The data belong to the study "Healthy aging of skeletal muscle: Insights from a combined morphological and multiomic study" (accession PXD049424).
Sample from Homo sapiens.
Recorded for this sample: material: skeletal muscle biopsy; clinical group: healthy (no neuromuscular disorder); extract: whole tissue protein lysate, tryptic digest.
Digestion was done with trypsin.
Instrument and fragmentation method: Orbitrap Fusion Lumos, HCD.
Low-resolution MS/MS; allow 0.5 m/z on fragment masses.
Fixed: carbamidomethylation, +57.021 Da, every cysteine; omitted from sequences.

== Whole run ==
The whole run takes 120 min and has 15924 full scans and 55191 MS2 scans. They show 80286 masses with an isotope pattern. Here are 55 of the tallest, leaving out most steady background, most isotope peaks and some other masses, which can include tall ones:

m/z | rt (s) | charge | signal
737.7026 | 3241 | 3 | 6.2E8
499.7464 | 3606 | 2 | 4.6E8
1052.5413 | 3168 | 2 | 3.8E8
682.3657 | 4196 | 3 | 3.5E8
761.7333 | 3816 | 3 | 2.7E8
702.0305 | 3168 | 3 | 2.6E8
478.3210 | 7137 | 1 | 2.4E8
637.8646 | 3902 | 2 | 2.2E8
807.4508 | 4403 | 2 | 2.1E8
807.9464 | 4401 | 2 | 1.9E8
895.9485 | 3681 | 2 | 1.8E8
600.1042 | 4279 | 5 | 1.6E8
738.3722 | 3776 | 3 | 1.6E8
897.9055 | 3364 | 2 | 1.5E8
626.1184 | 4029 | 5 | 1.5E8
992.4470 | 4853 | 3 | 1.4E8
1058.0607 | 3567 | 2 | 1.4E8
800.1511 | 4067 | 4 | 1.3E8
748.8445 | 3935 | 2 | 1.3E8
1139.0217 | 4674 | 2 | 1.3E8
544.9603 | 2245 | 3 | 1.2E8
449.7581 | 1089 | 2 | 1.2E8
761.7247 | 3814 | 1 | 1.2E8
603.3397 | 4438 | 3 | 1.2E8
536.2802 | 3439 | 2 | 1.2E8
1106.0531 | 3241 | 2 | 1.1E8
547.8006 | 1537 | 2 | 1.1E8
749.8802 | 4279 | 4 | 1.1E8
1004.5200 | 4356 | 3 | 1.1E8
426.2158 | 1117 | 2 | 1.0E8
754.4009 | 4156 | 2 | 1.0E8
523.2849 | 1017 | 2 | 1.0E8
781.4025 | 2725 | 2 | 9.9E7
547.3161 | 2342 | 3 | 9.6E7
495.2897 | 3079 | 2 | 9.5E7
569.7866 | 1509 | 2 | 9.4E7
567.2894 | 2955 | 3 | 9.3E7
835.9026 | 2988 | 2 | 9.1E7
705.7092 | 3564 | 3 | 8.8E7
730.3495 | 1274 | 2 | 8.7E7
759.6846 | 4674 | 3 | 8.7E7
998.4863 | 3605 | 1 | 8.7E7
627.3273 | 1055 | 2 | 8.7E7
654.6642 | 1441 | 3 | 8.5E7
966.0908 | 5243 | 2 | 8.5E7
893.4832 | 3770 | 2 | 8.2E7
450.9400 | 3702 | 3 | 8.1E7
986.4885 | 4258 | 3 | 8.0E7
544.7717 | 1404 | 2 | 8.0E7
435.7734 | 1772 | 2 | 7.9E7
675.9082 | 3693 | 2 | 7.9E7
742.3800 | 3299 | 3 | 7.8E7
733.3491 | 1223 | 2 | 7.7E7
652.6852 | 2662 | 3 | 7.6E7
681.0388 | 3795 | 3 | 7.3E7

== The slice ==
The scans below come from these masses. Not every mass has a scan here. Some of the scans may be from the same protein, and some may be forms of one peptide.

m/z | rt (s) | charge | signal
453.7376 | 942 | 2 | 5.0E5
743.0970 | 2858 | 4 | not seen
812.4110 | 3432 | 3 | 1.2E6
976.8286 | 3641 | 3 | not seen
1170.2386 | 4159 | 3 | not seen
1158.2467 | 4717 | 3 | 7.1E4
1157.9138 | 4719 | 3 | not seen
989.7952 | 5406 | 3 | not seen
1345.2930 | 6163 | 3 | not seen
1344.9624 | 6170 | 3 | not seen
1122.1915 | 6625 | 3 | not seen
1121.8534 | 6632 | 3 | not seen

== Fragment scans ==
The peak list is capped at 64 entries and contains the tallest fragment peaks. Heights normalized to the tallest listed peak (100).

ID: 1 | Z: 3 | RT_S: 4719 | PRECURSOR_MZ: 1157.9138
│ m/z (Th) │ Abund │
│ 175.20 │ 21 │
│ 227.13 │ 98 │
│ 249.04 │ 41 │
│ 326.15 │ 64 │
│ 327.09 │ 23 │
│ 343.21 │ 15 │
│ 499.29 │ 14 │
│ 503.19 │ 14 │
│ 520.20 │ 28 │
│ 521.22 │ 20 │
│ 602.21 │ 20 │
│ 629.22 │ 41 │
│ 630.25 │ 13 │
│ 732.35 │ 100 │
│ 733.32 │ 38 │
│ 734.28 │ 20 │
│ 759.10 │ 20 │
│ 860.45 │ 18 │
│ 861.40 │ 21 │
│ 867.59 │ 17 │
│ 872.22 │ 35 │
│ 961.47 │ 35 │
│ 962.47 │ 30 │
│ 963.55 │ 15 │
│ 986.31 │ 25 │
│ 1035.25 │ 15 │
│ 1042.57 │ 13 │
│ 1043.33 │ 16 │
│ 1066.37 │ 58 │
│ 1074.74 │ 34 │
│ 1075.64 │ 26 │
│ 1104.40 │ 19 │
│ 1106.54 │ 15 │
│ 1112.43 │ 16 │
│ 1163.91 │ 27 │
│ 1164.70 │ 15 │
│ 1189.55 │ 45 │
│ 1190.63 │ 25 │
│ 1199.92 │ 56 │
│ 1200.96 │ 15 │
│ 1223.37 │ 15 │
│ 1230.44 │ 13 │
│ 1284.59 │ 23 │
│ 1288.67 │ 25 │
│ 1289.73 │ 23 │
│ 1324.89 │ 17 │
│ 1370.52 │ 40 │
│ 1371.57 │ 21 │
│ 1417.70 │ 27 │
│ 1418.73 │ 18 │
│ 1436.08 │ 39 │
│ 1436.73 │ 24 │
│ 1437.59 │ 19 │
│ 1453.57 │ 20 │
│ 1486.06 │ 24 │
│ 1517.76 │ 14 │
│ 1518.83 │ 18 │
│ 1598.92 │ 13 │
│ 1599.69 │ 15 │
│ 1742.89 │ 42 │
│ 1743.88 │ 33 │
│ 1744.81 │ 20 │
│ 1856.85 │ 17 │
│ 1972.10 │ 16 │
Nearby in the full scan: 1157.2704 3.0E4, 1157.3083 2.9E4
Annotation: y1 at 175.20 | y4 at 520.20 | y6 at 732.35 | y7 at 860.45 | y8 at 961.47 | y9 at 1074.74 | y10 at 1189.55 | y11 at 1288.67 | y12 at 1417.70 | y13++ at 759.10 | y15 at 1742.89 | y15++ at 872.22 | y16 at 1856.85 | y17++ at 986.31 | y18++ at 1042.57 | y19++ at 1106.54 | y20++ at 1163.91 | y23++ at 1284.59 | y26++ at 1436.08 | b4 at 503.19 | b5 at 602.21 | b22++ at 1199.92 | a2 at 249.04 | b25++ or y25++ at 1370.52 | y9 isotope at 1075.64 | y10 isotope at 1190.63 | y11 isotope at 1289.73 | y12 isotope at 1418.73 | y15 isotope at 1743.88
Best candidate: YLPEVMGDGLANQINNPEVEVDITKPDMTIR (confidence 0.99)
From: Glypican-1 (GPC1, P35052)

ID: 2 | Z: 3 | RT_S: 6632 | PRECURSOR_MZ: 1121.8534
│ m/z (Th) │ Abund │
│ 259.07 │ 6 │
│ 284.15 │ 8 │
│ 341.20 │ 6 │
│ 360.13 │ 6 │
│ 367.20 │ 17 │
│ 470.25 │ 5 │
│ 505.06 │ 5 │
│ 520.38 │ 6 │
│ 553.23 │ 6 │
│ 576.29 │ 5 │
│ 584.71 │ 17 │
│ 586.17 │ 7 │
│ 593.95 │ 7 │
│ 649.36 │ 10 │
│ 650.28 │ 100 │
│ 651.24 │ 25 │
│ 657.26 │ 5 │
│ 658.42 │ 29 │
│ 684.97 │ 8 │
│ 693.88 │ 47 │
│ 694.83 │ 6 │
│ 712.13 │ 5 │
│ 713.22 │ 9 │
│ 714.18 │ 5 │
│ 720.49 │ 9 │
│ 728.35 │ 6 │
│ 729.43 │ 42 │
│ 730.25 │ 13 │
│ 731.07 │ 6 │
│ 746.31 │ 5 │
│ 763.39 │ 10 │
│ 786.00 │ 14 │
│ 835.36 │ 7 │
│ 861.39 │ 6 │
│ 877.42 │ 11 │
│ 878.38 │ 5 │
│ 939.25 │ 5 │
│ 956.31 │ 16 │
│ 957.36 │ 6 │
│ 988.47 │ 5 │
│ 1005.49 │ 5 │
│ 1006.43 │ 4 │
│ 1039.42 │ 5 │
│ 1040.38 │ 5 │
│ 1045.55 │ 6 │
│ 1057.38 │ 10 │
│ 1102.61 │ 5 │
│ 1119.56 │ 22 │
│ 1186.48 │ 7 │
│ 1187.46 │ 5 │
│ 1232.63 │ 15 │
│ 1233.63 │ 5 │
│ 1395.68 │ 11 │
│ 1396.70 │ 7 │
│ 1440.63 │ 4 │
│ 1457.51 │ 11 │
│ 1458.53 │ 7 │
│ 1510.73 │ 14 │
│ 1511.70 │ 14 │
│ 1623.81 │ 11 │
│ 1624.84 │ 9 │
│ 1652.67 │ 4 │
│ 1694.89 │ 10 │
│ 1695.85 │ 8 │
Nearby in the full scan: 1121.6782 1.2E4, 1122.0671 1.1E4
Annotation: y3 at 367.20 | y4 at 553.23 | y5 at 650.28 | y6 at 763.39 | y7 at 877.42 | y8 at 1005.49 | y9 at 1119.56 | y10 at 1232.63 | y11 at 1395.68 | y12 at 1510.73 | y13 at 1623.81 | y14 at 1694.89 | b8 at 956.31 | b9 at 1057.38 | b10 at 1186.48 | b11++ at 658.42 | b12++ at 693.88 | b13 at 1457.51 | b13++ at 729.43 | b14++ at 786.00 | b15++ at 835.36 | y6-NH3 at 746.31 | y8-NH3 at 988.47 | y9-NH3 at 1102.61 | b6-H2O at 712.13 | b6-NH3 at 713.22 | b8-NH3 at 939.25 | b9-H2O at 1039.42 | b9-NH3 at 1040.38 | b15-NH3 at 1652.67 | y5 isotope at 651.24 | b6-NH3 isotope at 714.18 | y7 isotope at 878.38 | b8 isotope at 957.36 | b10 isotope at 1187.46 | y10 isotope at 1233.63 | y11 isotope at 1396.70 | b13 isotope at 1458.53 | y12 isotope at 1511.70 | y13 isotope at 1624.84 | y14 isotope at 1695.85
Best candidate: QPNCDDPETEEAALVAIDYINQNLPWGYK (confidence 0.99)
From: Alpha-2-HS-glycoprotein (AHSG, P02765)

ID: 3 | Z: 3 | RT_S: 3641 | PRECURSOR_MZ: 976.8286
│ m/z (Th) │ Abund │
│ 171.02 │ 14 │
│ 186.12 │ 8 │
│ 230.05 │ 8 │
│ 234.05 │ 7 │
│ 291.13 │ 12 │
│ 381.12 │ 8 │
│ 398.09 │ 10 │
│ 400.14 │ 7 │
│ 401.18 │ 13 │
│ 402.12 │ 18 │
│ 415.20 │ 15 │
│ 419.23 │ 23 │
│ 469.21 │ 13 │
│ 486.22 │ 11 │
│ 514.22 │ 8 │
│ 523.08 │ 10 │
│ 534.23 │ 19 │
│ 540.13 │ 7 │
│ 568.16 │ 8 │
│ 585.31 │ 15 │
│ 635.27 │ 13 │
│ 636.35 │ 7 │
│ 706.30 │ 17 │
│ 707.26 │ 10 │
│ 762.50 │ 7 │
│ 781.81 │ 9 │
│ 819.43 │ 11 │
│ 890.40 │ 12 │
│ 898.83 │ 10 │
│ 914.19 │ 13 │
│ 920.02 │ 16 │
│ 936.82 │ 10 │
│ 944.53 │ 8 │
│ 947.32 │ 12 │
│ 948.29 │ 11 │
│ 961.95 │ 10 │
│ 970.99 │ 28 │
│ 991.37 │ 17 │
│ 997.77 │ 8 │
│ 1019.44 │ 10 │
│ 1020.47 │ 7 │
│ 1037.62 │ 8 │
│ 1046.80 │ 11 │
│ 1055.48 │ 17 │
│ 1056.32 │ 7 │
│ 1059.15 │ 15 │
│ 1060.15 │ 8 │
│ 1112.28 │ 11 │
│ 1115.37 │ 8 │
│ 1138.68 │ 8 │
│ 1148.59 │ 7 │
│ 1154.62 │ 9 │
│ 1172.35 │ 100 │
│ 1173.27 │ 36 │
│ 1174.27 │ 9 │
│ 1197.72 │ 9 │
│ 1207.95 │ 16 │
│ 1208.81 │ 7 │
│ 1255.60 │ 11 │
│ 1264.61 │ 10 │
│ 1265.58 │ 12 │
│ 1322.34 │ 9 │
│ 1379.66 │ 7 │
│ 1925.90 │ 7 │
Annotation: y2 at 234.05 | y3 at 291.13 | y4 at 419.23 | y5 at 534.23 | y6 at 635.27 | y7 at 706.30 | y8 at 819.43 | y9 at 890.40 | y10 at 1037.62 | y20++ at 1059.15 | y22++ at 1172.35 | y22+++ at 781.81 | y23++ at 1207.95 | y24++ at 1264.61 | y25++ at 1322.34 | y26++ at 1379.66 | y26+++ at 920.02 | b2 at 171.02 | b4 at 400.14 | b5 at 514.22 | b6 at 585.31 | b20++ at 1055.48 | b23++ at 1197.72 | y4-H2O at 401.18 | y4-NH3 at 402.12 | b6-NH3 at 568.16 | a5 at 486.22 | y17++ or b26+++ at 898.83 | b10 or b19++ at 1019.44 | b24++ or y24-H2O++ at 1255.60 | y6 isotope at 636.35 | y7 isotope at 707.26
Best candidate: VANDNAPEHALRPGFLSTFALATDQGSK with an M+1 precursor (confidence 0.90)
From: Ragulator complex protein LAMTOR3 (LAMTOR3, Q9UHA4)

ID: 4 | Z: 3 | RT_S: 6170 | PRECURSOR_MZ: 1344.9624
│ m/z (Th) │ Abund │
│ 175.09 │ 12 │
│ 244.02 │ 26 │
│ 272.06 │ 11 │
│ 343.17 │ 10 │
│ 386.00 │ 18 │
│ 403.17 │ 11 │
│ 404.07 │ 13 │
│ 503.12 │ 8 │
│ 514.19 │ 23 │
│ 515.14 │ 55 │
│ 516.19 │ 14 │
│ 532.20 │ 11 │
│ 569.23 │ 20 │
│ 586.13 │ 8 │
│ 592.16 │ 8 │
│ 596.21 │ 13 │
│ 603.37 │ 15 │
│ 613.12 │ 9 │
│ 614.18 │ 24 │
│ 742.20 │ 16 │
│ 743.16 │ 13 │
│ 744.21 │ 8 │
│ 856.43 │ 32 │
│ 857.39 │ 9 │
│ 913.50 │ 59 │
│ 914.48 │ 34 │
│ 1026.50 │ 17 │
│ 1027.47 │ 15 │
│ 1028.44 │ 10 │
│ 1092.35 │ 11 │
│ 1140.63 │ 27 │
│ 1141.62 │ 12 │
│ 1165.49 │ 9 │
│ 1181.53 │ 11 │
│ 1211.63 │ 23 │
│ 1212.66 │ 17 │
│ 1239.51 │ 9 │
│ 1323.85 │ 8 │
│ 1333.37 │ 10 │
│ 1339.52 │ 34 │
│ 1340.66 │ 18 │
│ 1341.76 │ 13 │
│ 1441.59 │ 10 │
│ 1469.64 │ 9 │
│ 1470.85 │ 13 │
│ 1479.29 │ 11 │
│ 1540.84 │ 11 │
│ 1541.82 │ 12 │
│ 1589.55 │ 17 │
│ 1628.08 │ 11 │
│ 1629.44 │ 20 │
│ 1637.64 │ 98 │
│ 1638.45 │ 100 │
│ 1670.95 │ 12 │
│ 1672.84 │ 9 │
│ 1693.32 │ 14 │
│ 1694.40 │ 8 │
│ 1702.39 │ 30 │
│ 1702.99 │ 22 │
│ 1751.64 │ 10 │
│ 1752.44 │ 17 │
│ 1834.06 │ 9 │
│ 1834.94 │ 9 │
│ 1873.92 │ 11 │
Annotation: y1 at 175.09 | y3 at 403.17 | y5 at 603.37 | y8 at 856.43 | y9 at 913.50 | y10 at 1026.50 | y11 at 1140.63 | y12 at 1211.63 | y13 at 1340.66 | y14 at 1469.64 | y15 at 1540.84 | y21++ at 1181.53 | y24++ at 1323.85 | y31++ at 1751.64 | b4 at 532.20 | b14 at 1672.84 | b27++ at 1589.55 | y5-NH3 at 586.13 | b2-NH3 at 272.06 | b3-NH3 at 386.00 | b4-H2O at 514.19 | b4-NH3 at 515.14 | b5-H2O at 613.12 | b5-NH3 at 614.18 | b6-H2O at 742.20 | b12-NH3 at 1441.59 | b28++ or y29++ at 1637.64 | b4-NH3 isotope at 516.19 | y9 isotope at 914.48 | y11 isotope at 1141.62 | y12 isotope at 1212.66 | y13 isotope at 1341.76 | y15 isotope at 1541.82
Best candidate: QCNEVEPGYYFATLDHYLYEAEEANLGPGVSIVER (confidence 0.99)
From: Laminin subunit beta-1 (LAMB1, P07942)

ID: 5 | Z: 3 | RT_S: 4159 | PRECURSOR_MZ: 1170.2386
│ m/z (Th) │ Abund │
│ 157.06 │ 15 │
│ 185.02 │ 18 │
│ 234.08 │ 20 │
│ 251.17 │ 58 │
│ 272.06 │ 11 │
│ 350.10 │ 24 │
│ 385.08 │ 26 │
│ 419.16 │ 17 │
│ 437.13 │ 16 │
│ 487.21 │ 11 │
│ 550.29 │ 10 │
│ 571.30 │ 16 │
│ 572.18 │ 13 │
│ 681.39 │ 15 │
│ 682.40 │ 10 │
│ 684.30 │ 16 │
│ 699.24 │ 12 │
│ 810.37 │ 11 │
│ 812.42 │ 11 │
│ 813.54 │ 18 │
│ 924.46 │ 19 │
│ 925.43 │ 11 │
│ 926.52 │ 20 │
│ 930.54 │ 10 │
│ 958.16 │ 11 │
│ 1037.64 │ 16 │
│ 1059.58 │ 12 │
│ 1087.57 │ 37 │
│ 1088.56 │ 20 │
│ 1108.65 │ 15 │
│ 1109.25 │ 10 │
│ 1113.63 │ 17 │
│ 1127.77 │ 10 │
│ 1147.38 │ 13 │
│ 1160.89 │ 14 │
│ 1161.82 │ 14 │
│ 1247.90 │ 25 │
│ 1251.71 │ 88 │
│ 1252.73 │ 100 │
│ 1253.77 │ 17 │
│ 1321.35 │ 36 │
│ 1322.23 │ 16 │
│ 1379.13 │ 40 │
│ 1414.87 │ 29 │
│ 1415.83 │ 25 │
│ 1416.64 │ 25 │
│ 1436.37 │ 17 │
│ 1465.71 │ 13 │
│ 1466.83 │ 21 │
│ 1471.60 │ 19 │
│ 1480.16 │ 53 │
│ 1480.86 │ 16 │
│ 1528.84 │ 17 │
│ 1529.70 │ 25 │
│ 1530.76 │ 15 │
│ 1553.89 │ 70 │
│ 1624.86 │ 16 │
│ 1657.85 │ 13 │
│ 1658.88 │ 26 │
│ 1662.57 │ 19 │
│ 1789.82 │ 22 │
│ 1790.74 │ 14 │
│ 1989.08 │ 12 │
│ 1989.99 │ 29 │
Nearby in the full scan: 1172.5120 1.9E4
Annotation: y11 at 1037.64 | y15 at 1465.71 | y24++ at 1247.90 | y25++ at 1321.35 | y26++ at 1379.13 | y27++ at 1436.37 | y28++ at 1480.16 | y31++ at 1662.57 | y31+++ at 1108.65 | b2 at 185.02 | b3 at 272.06 | b5 at 550.29 | b31++ at 1624.86 | b4-H2O at 385.08 | a2 at 157.06
Best candidate: ALSMFSDDFGSFMRPHSEPLAFPARPGGAGNIK with an M+1 precursor (confidence 0.35); other (confidence 0.65)
From: Heat shock protein beta-7 (HSPB7, Q9UBY9), if the peptide is right

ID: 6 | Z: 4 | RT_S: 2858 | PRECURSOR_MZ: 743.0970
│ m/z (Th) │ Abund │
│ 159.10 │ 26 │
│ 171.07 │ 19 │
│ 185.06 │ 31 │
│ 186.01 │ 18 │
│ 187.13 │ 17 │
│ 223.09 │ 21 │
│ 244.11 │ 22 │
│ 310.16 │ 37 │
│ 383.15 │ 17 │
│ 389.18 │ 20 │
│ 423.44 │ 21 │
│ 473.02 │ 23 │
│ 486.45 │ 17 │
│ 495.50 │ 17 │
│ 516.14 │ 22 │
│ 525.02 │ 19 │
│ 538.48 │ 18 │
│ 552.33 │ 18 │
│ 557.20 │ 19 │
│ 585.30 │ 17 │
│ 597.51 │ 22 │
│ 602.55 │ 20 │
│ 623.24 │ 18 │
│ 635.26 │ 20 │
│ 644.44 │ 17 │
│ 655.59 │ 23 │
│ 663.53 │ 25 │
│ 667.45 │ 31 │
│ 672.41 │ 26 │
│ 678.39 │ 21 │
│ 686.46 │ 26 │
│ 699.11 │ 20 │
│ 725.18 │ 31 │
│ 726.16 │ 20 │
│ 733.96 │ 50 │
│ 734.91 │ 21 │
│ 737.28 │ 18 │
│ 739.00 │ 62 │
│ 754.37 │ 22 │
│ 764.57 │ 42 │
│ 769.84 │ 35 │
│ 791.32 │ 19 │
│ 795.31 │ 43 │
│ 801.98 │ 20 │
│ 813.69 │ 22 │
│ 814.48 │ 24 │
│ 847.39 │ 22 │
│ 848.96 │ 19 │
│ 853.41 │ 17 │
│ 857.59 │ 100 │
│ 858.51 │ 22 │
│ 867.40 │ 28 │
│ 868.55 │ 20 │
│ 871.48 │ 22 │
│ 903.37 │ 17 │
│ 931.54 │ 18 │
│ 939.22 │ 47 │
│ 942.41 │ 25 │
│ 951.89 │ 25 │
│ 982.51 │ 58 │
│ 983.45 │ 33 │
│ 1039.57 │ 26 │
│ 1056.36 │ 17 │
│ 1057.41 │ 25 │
Annotation: y2 at 310.16 | y3 at 423.44 | y4 at 552.33 | y5 at 623.24 | y6 at 754.37 | y7 at 867.40 | y8 at 982.51 | y13++ at 764.57 | y15++ at 857.59 | y16++ at 939.22 | y18++ at 1039.57 | b2 at 244.11 | b5 or b11++ at 672.41 | y7 isotope at 868.55 | y8 isotope at 983.45
Best candidate: QDKHYGYNSYSVSNSEKDIMAEIYK (confidence 0.99)
From: Cathepsin B (CTSB, P07858)

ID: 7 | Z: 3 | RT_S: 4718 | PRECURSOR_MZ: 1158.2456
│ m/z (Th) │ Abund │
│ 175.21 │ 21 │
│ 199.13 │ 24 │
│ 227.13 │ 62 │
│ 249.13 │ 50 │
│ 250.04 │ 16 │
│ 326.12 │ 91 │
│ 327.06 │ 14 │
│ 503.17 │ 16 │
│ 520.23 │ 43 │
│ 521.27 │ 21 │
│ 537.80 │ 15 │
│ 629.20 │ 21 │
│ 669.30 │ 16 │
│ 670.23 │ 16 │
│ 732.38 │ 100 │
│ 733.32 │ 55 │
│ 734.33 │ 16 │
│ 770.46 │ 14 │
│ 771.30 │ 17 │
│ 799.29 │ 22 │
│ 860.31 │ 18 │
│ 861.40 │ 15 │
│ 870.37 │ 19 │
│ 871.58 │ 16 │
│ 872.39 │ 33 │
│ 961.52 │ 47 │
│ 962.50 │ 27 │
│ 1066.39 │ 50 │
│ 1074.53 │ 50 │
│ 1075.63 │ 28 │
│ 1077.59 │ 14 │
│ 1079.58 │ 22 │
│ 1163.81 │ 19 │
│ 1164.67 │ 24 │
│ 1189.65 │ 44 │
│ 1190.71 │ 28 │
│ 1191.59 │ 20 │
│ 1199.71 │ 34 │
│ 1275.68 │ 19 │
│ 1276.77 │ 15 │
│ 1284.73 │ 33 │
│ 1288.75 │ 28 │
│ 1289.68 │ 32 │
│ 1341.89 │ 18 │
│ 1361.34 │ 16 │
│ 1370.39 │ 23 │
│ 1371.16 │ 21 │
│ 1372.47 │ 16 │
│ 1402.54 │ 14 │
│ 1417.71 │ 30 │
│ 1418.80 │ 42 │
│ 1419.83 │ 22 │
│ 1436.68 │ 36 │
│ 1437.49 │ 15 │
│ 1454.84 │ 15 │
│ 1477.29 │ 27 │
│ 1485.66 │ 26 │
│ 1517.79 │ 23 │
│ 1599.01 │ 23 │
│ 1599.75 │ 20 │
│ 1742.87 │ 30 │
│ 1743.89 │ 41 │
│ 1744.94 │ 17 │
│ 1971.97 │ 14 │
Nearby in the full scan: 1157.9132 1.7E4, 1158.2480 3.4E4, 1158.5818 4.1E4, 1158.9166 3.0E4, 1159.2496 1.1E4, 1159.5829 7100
Annotation: none
Best candidate: none found

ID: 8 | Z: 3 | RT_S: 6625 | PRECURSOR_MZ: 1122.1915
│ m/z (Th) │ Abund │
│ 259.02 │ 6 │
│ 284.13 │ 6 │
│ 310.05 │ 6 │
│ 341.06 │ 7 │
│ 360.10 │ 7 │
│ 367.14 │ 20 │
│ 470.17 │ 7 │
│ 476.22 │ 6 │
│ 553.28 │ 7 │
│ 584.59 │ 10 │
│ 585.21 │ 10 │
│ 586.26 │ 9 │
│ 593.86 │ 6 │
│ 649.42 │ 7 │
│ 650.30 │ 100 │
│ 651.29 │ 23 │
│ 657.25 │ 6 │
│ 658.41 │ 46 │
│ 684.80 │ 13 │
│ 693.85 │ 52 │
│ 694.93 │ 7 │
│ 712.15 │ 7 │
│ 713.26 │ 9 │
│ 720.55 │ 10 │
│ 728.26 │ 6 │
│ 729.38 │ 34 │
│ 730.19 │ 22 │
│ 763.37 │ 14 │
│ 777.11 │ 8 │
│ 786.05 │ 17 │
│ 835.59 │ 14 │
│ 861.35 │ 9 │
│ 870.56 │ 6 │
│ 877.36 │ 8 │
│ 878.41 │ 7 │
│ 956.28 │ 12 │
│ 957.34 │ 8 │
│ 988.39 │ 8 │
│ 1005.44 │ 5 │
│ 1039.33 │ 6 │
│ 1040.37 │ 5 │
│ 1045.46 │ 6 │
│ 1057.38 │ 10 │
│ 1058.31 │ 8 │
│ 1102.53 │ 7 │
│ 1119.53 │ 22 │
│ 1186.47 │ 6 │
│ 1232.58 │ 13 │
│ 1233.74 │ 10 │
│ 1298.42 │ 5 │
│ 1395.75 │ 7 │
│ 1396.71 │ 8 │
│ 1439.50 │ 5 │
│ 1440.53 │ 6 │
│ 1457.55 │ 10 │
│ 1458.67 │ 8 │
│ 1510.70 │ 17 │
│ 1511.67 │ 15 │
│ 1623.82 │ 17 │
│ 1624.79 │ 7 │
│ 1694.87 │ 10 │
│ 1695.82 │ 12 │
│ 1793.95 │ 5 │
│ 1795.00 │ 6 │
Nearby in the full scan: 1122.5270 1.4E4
Annotation: y2 at 310.05 | y3 at 367.14 | y4 at 553.28 | y5 at 650.30 | y6 at 763.37 | y7 at 877.36 | y8 at 1005.44 | y9 at 1119.53 | y10 at 1232.58 | y11 at 1395.75 | y12 at 1510.70 | y13 at 1623.82 | y14 at 1694.87 | y15 at 1793.95 | b8 at 956.28 | b9 at 1057.38 | b10 at 1186.47 | b11++ at 658.41 | b12++ at 693.85 | b13 at 1457.55 | b13++ at 729.38 | b14++ at 786.05 | b15++ at 835.59 | y8-NH3 at 988.39 | y9-NH3 at 1102.53 | b6-H2O at 712.15 | b6-NH3 at 713.26 | b9-H2O at 1039.33 | b11-NH3 at 1298.42 | b13-H2O at 1439.50 | b13-NH3 at 1440.53 | y5 isotope at 651.29 | b8 isotope at 957.34 | b9 isotope at 1058.31 | y10 isotope at 1233.74 | b13 isotope at 1458.67 | y12 isotope at 1511.67 | y13 isotope at 1624.79 | y14 isotope at 1695.82 | y15 isotope at 1795.00
Best candidate: QPNCDDPETEEAALVAIDYINQNLPWGYK with an M+1 precursor (confidence 0.90)
From: Alpha-2-HS-glycoprotein (AHSG, P02765)

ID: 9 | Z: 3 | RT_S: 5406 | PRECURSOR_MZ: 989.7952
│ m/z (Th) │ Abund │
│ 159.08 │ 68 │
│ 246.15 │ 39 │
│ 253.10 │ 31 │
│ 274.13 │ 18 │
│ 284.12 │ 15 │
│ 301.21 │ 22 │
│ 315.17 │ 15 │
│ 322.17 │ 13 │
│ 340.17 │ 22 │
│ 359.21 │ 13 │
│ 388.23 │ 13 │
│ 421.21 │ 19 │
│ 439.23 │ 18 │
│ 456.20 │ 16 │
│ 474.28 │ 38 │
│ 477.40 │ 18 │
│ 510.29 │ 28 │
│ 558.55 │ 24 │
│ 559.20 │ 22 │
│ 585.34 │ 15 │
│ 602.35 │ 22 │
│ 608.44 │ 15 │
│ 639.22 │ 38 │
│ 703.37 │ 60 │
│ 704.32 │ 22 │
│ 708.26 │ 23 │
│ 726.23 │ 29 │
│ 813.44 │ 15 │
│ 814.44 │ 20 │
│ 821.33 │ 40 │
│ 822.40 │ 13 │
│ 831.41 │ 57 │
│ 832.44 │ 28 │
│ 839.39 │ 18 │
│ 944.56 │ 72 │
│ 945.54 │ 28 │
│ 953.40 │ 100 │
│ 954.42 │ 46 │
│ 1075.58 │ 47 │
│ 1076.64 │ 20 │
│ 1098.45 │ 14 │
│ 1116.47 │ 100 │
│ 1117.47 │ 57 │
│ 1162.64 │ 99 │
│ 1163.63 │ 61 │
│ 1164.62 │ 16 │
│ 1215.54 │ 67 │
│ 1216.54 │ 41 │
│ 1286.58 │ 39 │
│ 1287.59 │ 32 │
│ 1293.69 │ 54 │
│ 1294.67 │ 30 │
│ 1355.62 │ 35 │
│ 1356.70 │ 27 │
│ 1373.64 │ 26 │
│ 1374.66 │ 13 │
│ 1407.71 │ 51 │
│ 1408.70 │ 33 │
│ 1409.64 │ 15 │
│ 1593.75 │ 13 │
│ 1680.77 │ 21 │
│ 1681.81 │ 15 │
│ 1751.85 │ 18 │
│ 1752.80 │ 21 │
Annotation: y2 at 246.15 | y3 at 359.21 | y4 at 474.28 | y5 at 602.35 | y6 at 703.37 | y7 at 831.41 | y8 at 944.56 | y9 at 1075.58 | y10 at 1162.64 | y11 at 1293.69 | y12 at 1407.71 | y13 at 1593.75 | y14 at 1680.77 | y15 at 1751.85 | b2 at 253.10 | b3 at 340.17 | b4 at 439.23 | b5 at 510.29 | b6 at 639.22 | b7 at 726.23 | b8 at 839.39 | b9 at 953.40 | b9++ at 477.40 | b10 at 1116.47 | b10++ at 559.20 | b11 at 1215.54 | b11++ at 608.44 | b12 at 1286.58 | b13 at 1373.64 | y4-H2O at 456.20 | y5-NH3 at 585.34 | y7-H2O at 813.44 | y7-NH3 at 814.44 | b3-H2O at 322.17 | b4-H2O at 421.21 | b7-H2O at 708.26 | b8-H2O at 821.33 | b10-H2O at 1098.45 | b13-H2O at 1355.62 | imm W at 159.08 | y6 isotope at 704.32 | b8-H2O isotope at 822.40 | y7 isotope at 832.44 | y8 isotope at 945.54 | b9 isotope at 954.42 | y9 isotope at 1076.64 | b10 isotope at 1117.47 | y10 isotope at 1163.63 | b11 isotope at 1216.54 | b12 isotope at 1287.59 | y11 isotope at 1294.67 | b13-H2O isotope at 1356.70 | b13 isotope at 1374.66 | y12 isotope at 1408.70 | y14 isotope at 1681.81 | y15 isotope at 1752.80
Best candidate: DHSVAESLNYVASWNMSMLQTQDLVK with an M+1 precursor (confidence 0.60); DHSVAESLNYVASWN[+0.9840]MSMLQTQDLVK (confidence 0.15); DHSVAESLN[+0.9840]YVASWNMSMLQTQDLVK (confidence 0.10); other (confidence 0.15)
From: Delta(3,5)-Delta(2,4)-dienoyl-CoA isomerase, mitochondrial (ECH1, Q13011)

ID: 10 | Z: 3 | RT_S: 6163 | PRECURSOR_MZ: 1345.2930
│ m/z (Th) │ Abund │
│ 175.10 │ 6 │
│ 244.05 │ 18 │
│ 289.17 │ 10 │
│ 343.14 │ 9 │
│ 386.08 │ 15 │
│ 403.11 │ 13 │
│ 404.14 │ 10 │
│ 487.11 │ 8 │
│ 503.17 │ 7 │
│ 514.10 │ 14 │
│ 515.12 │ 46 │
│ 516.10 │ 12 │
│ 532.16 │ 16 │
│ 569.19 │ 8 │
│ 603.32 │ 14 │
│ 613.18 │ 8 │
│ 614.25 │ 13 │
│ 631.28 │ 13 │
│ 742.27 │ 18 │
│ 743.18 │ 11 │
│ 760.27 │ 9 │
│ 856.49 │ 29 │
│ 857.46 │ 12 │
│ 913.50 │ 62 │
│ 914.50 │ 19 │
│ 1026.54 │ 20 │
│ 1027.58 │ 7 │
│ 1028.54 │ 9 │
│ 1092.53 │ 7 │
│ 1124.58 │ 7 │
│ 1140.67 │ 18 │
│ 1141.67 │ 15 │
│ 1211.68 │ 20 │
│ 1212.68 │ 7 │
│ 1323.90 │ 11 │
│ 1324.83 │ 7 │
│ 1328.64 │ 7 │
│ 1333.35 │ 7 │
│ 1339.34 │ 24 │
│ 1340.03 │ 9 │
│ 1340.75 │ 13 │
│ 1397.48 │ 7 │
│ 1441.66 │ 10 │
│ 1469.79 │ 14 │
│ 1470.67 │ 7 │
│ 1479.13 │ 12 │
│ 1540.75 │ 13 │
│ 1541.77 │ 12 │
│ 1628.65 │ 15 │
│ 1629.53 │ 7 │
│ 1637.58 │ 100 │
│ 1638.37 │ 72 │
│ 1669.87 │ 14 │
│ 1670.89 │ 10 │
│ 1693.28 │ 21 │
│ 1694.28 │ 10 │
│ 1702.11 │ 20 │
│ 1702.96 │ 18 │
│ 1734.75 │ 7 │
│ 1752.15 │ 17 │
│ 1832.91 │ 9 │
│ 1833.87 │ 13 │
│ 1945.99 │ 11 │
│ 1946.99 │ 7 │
Annotation: y1 at 175.10 | y5 at 603.32 | y8 at 856.49 | y9 at 913.50 | y10 at 1026.54 | y11 at 1140.67 | y12 at 1211.68 | y13 at 1340.75 | y14 at 1469.79 | y15 at 1540.75 | y16 at 1669.87 | y17 at 1832.91 | y18 at 1945.99 | y24++ at 1323.90 | y25++ at 1397.48 | y26++ at 1479.13 | y30++ at 1702.11 | b2 at 289.17 | b3 at 403.11 | b4 at 532.16 | b5 at 631.28 | b6 at 760.27 | b3-NH3 at 386.08 | b4-NH3 at 515.12 | b5-H2O at 613.18 | b5-NH3 at 614.25 | b6-H2O at 742.27 | b12-NH3 at 1441.66 | b4-H2O or y10++ at 514.10 | y29++ or b28++ at 1637.58 | y30-NH3++ or y30-H2O++ at 1693.28 | parent-H2O+++ at 1339.34 | b4-NH3 isotope at 516.10 | b6-H2O isotope at 743.18 | y8 isotope at 857.46 | y9 isotope at 914.50 | y10 isotope at 1027.58 | y11 isotope at 1141.67 | y12 isotope at 1212.68 | y14 isotope at 1470.67 | y15 isotope at 1541.77 | y16 isotope at 1670.89 | y17 isotope at 1833.87 | y18 isotope at 1946.99
Best candidate: QCNEVEPGYYFATLDHYLYEAEEANLGPGVSIVER with an M+1 precursor (confidence 0.75); other (confidence 0.25)
From: Laminin subunit beta-1 (LAMB1, P07942), if the peptide is right

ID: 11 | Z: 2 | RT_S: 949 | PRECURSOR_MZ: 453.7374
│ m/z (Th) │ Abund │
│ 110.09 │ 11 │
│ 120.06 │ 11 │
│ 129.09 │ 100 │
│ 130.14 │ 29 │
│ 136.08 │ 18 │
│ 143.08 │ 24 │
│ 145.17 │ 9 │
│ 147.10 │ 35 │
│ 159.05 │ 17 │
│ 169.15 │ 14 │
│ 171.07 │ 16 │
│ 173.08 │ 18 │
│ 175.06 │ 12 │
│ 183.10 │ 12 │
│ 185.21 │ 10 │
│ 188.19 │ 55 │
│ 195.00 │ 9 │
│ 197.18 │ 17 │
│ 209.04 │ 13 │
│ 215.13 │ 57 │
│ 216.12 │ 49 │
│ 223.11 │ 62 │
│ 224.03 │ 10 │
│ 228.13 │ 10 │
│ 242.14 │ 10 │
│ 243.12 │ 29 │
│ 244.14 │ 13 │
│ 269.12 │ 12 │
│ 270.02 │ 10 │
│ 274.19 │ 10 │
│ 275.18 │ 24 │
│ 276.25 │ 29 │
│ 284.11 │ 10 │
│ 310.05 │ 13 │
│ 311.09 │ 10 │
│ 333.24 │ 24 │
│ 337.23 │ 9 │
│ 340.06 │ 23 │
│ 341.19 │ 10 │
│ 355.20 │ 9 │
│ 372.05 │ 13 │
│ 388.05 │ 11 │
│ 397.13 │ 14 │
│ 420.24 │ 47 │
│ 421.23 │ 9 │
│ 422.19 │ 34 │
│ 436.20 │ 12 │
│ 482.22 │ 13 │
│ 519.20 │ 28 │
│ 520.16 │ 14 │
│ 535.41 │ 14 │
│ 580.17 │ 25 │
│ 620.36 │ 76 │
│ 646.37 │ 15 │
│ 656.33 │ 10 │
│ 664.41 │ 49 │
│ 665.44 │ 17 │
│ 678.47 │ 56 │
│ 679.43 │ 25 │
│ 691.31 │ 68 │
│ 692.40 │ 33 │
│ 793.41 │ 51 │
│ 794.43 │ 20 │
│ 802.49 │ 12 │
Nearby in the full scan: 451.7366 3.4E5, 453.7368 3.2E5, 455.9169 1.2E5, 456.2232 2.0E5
Annotation: y1 at 147.10 | y2 at 333.24 | y3 at 420.24 | y4 at 519.20 | y5 at 620.36 | y6 at 691.31 | y1-H2O at 129.09 | b3-H2O at 269.12 | a2 at 188.19 | imm W at 159.05 | y3 isotope at 421.23 | y6 isotope at 692.40
Best candidate: NTATVSWK (confidence 0.90)

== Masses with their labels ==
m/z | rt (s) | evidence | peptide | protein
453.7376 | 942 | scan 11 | NTATVSWK | -
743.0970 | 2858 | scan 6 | QDKHYGYNSYSVSNSEKDIMAEIYK | CTSB
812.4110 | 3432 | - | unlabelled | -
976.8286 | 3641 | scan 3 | VANDNAPEHALRPGFLSTFALATDQGSK with an M+1 precursor | LAMTOR3
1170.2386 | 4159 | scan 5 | ALSMFSDDFGSFMRPHSEPLAFPARPGGAGNIK with an M+1 precursor (only a guess) | HSPB7, if the peptide is right
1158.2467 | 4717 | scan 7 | unlabelled | -
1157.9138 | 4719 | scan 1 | YLPEVMGDGLANQINNPEVEVDITKPDMTIR | GPC1
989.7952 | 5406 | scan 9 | DHSVAESLNYVASWNMSMLQTQDLVK with an M+1 precursor (modification uncertain) | ECH1
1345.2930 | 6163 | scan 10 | QCNEVEPGYYFATLDHYLYEAEEANLGPGVSIVER with an M+1 precursor (uncertain) | LAMB1, if the peptide is right
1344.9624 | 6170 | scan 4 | QCNEVEPGYYFATLDHYLYEAEEANLGPGVSIVER | LAMB1
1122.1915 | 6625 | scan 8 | QPNCDDPETEEAALVAIDYINQNLPWGYK with an M+1 precursor | AHSG
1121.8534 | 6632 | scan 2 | QPNCDDPETEEAALVAIDYINQNLPWGYK | AHSG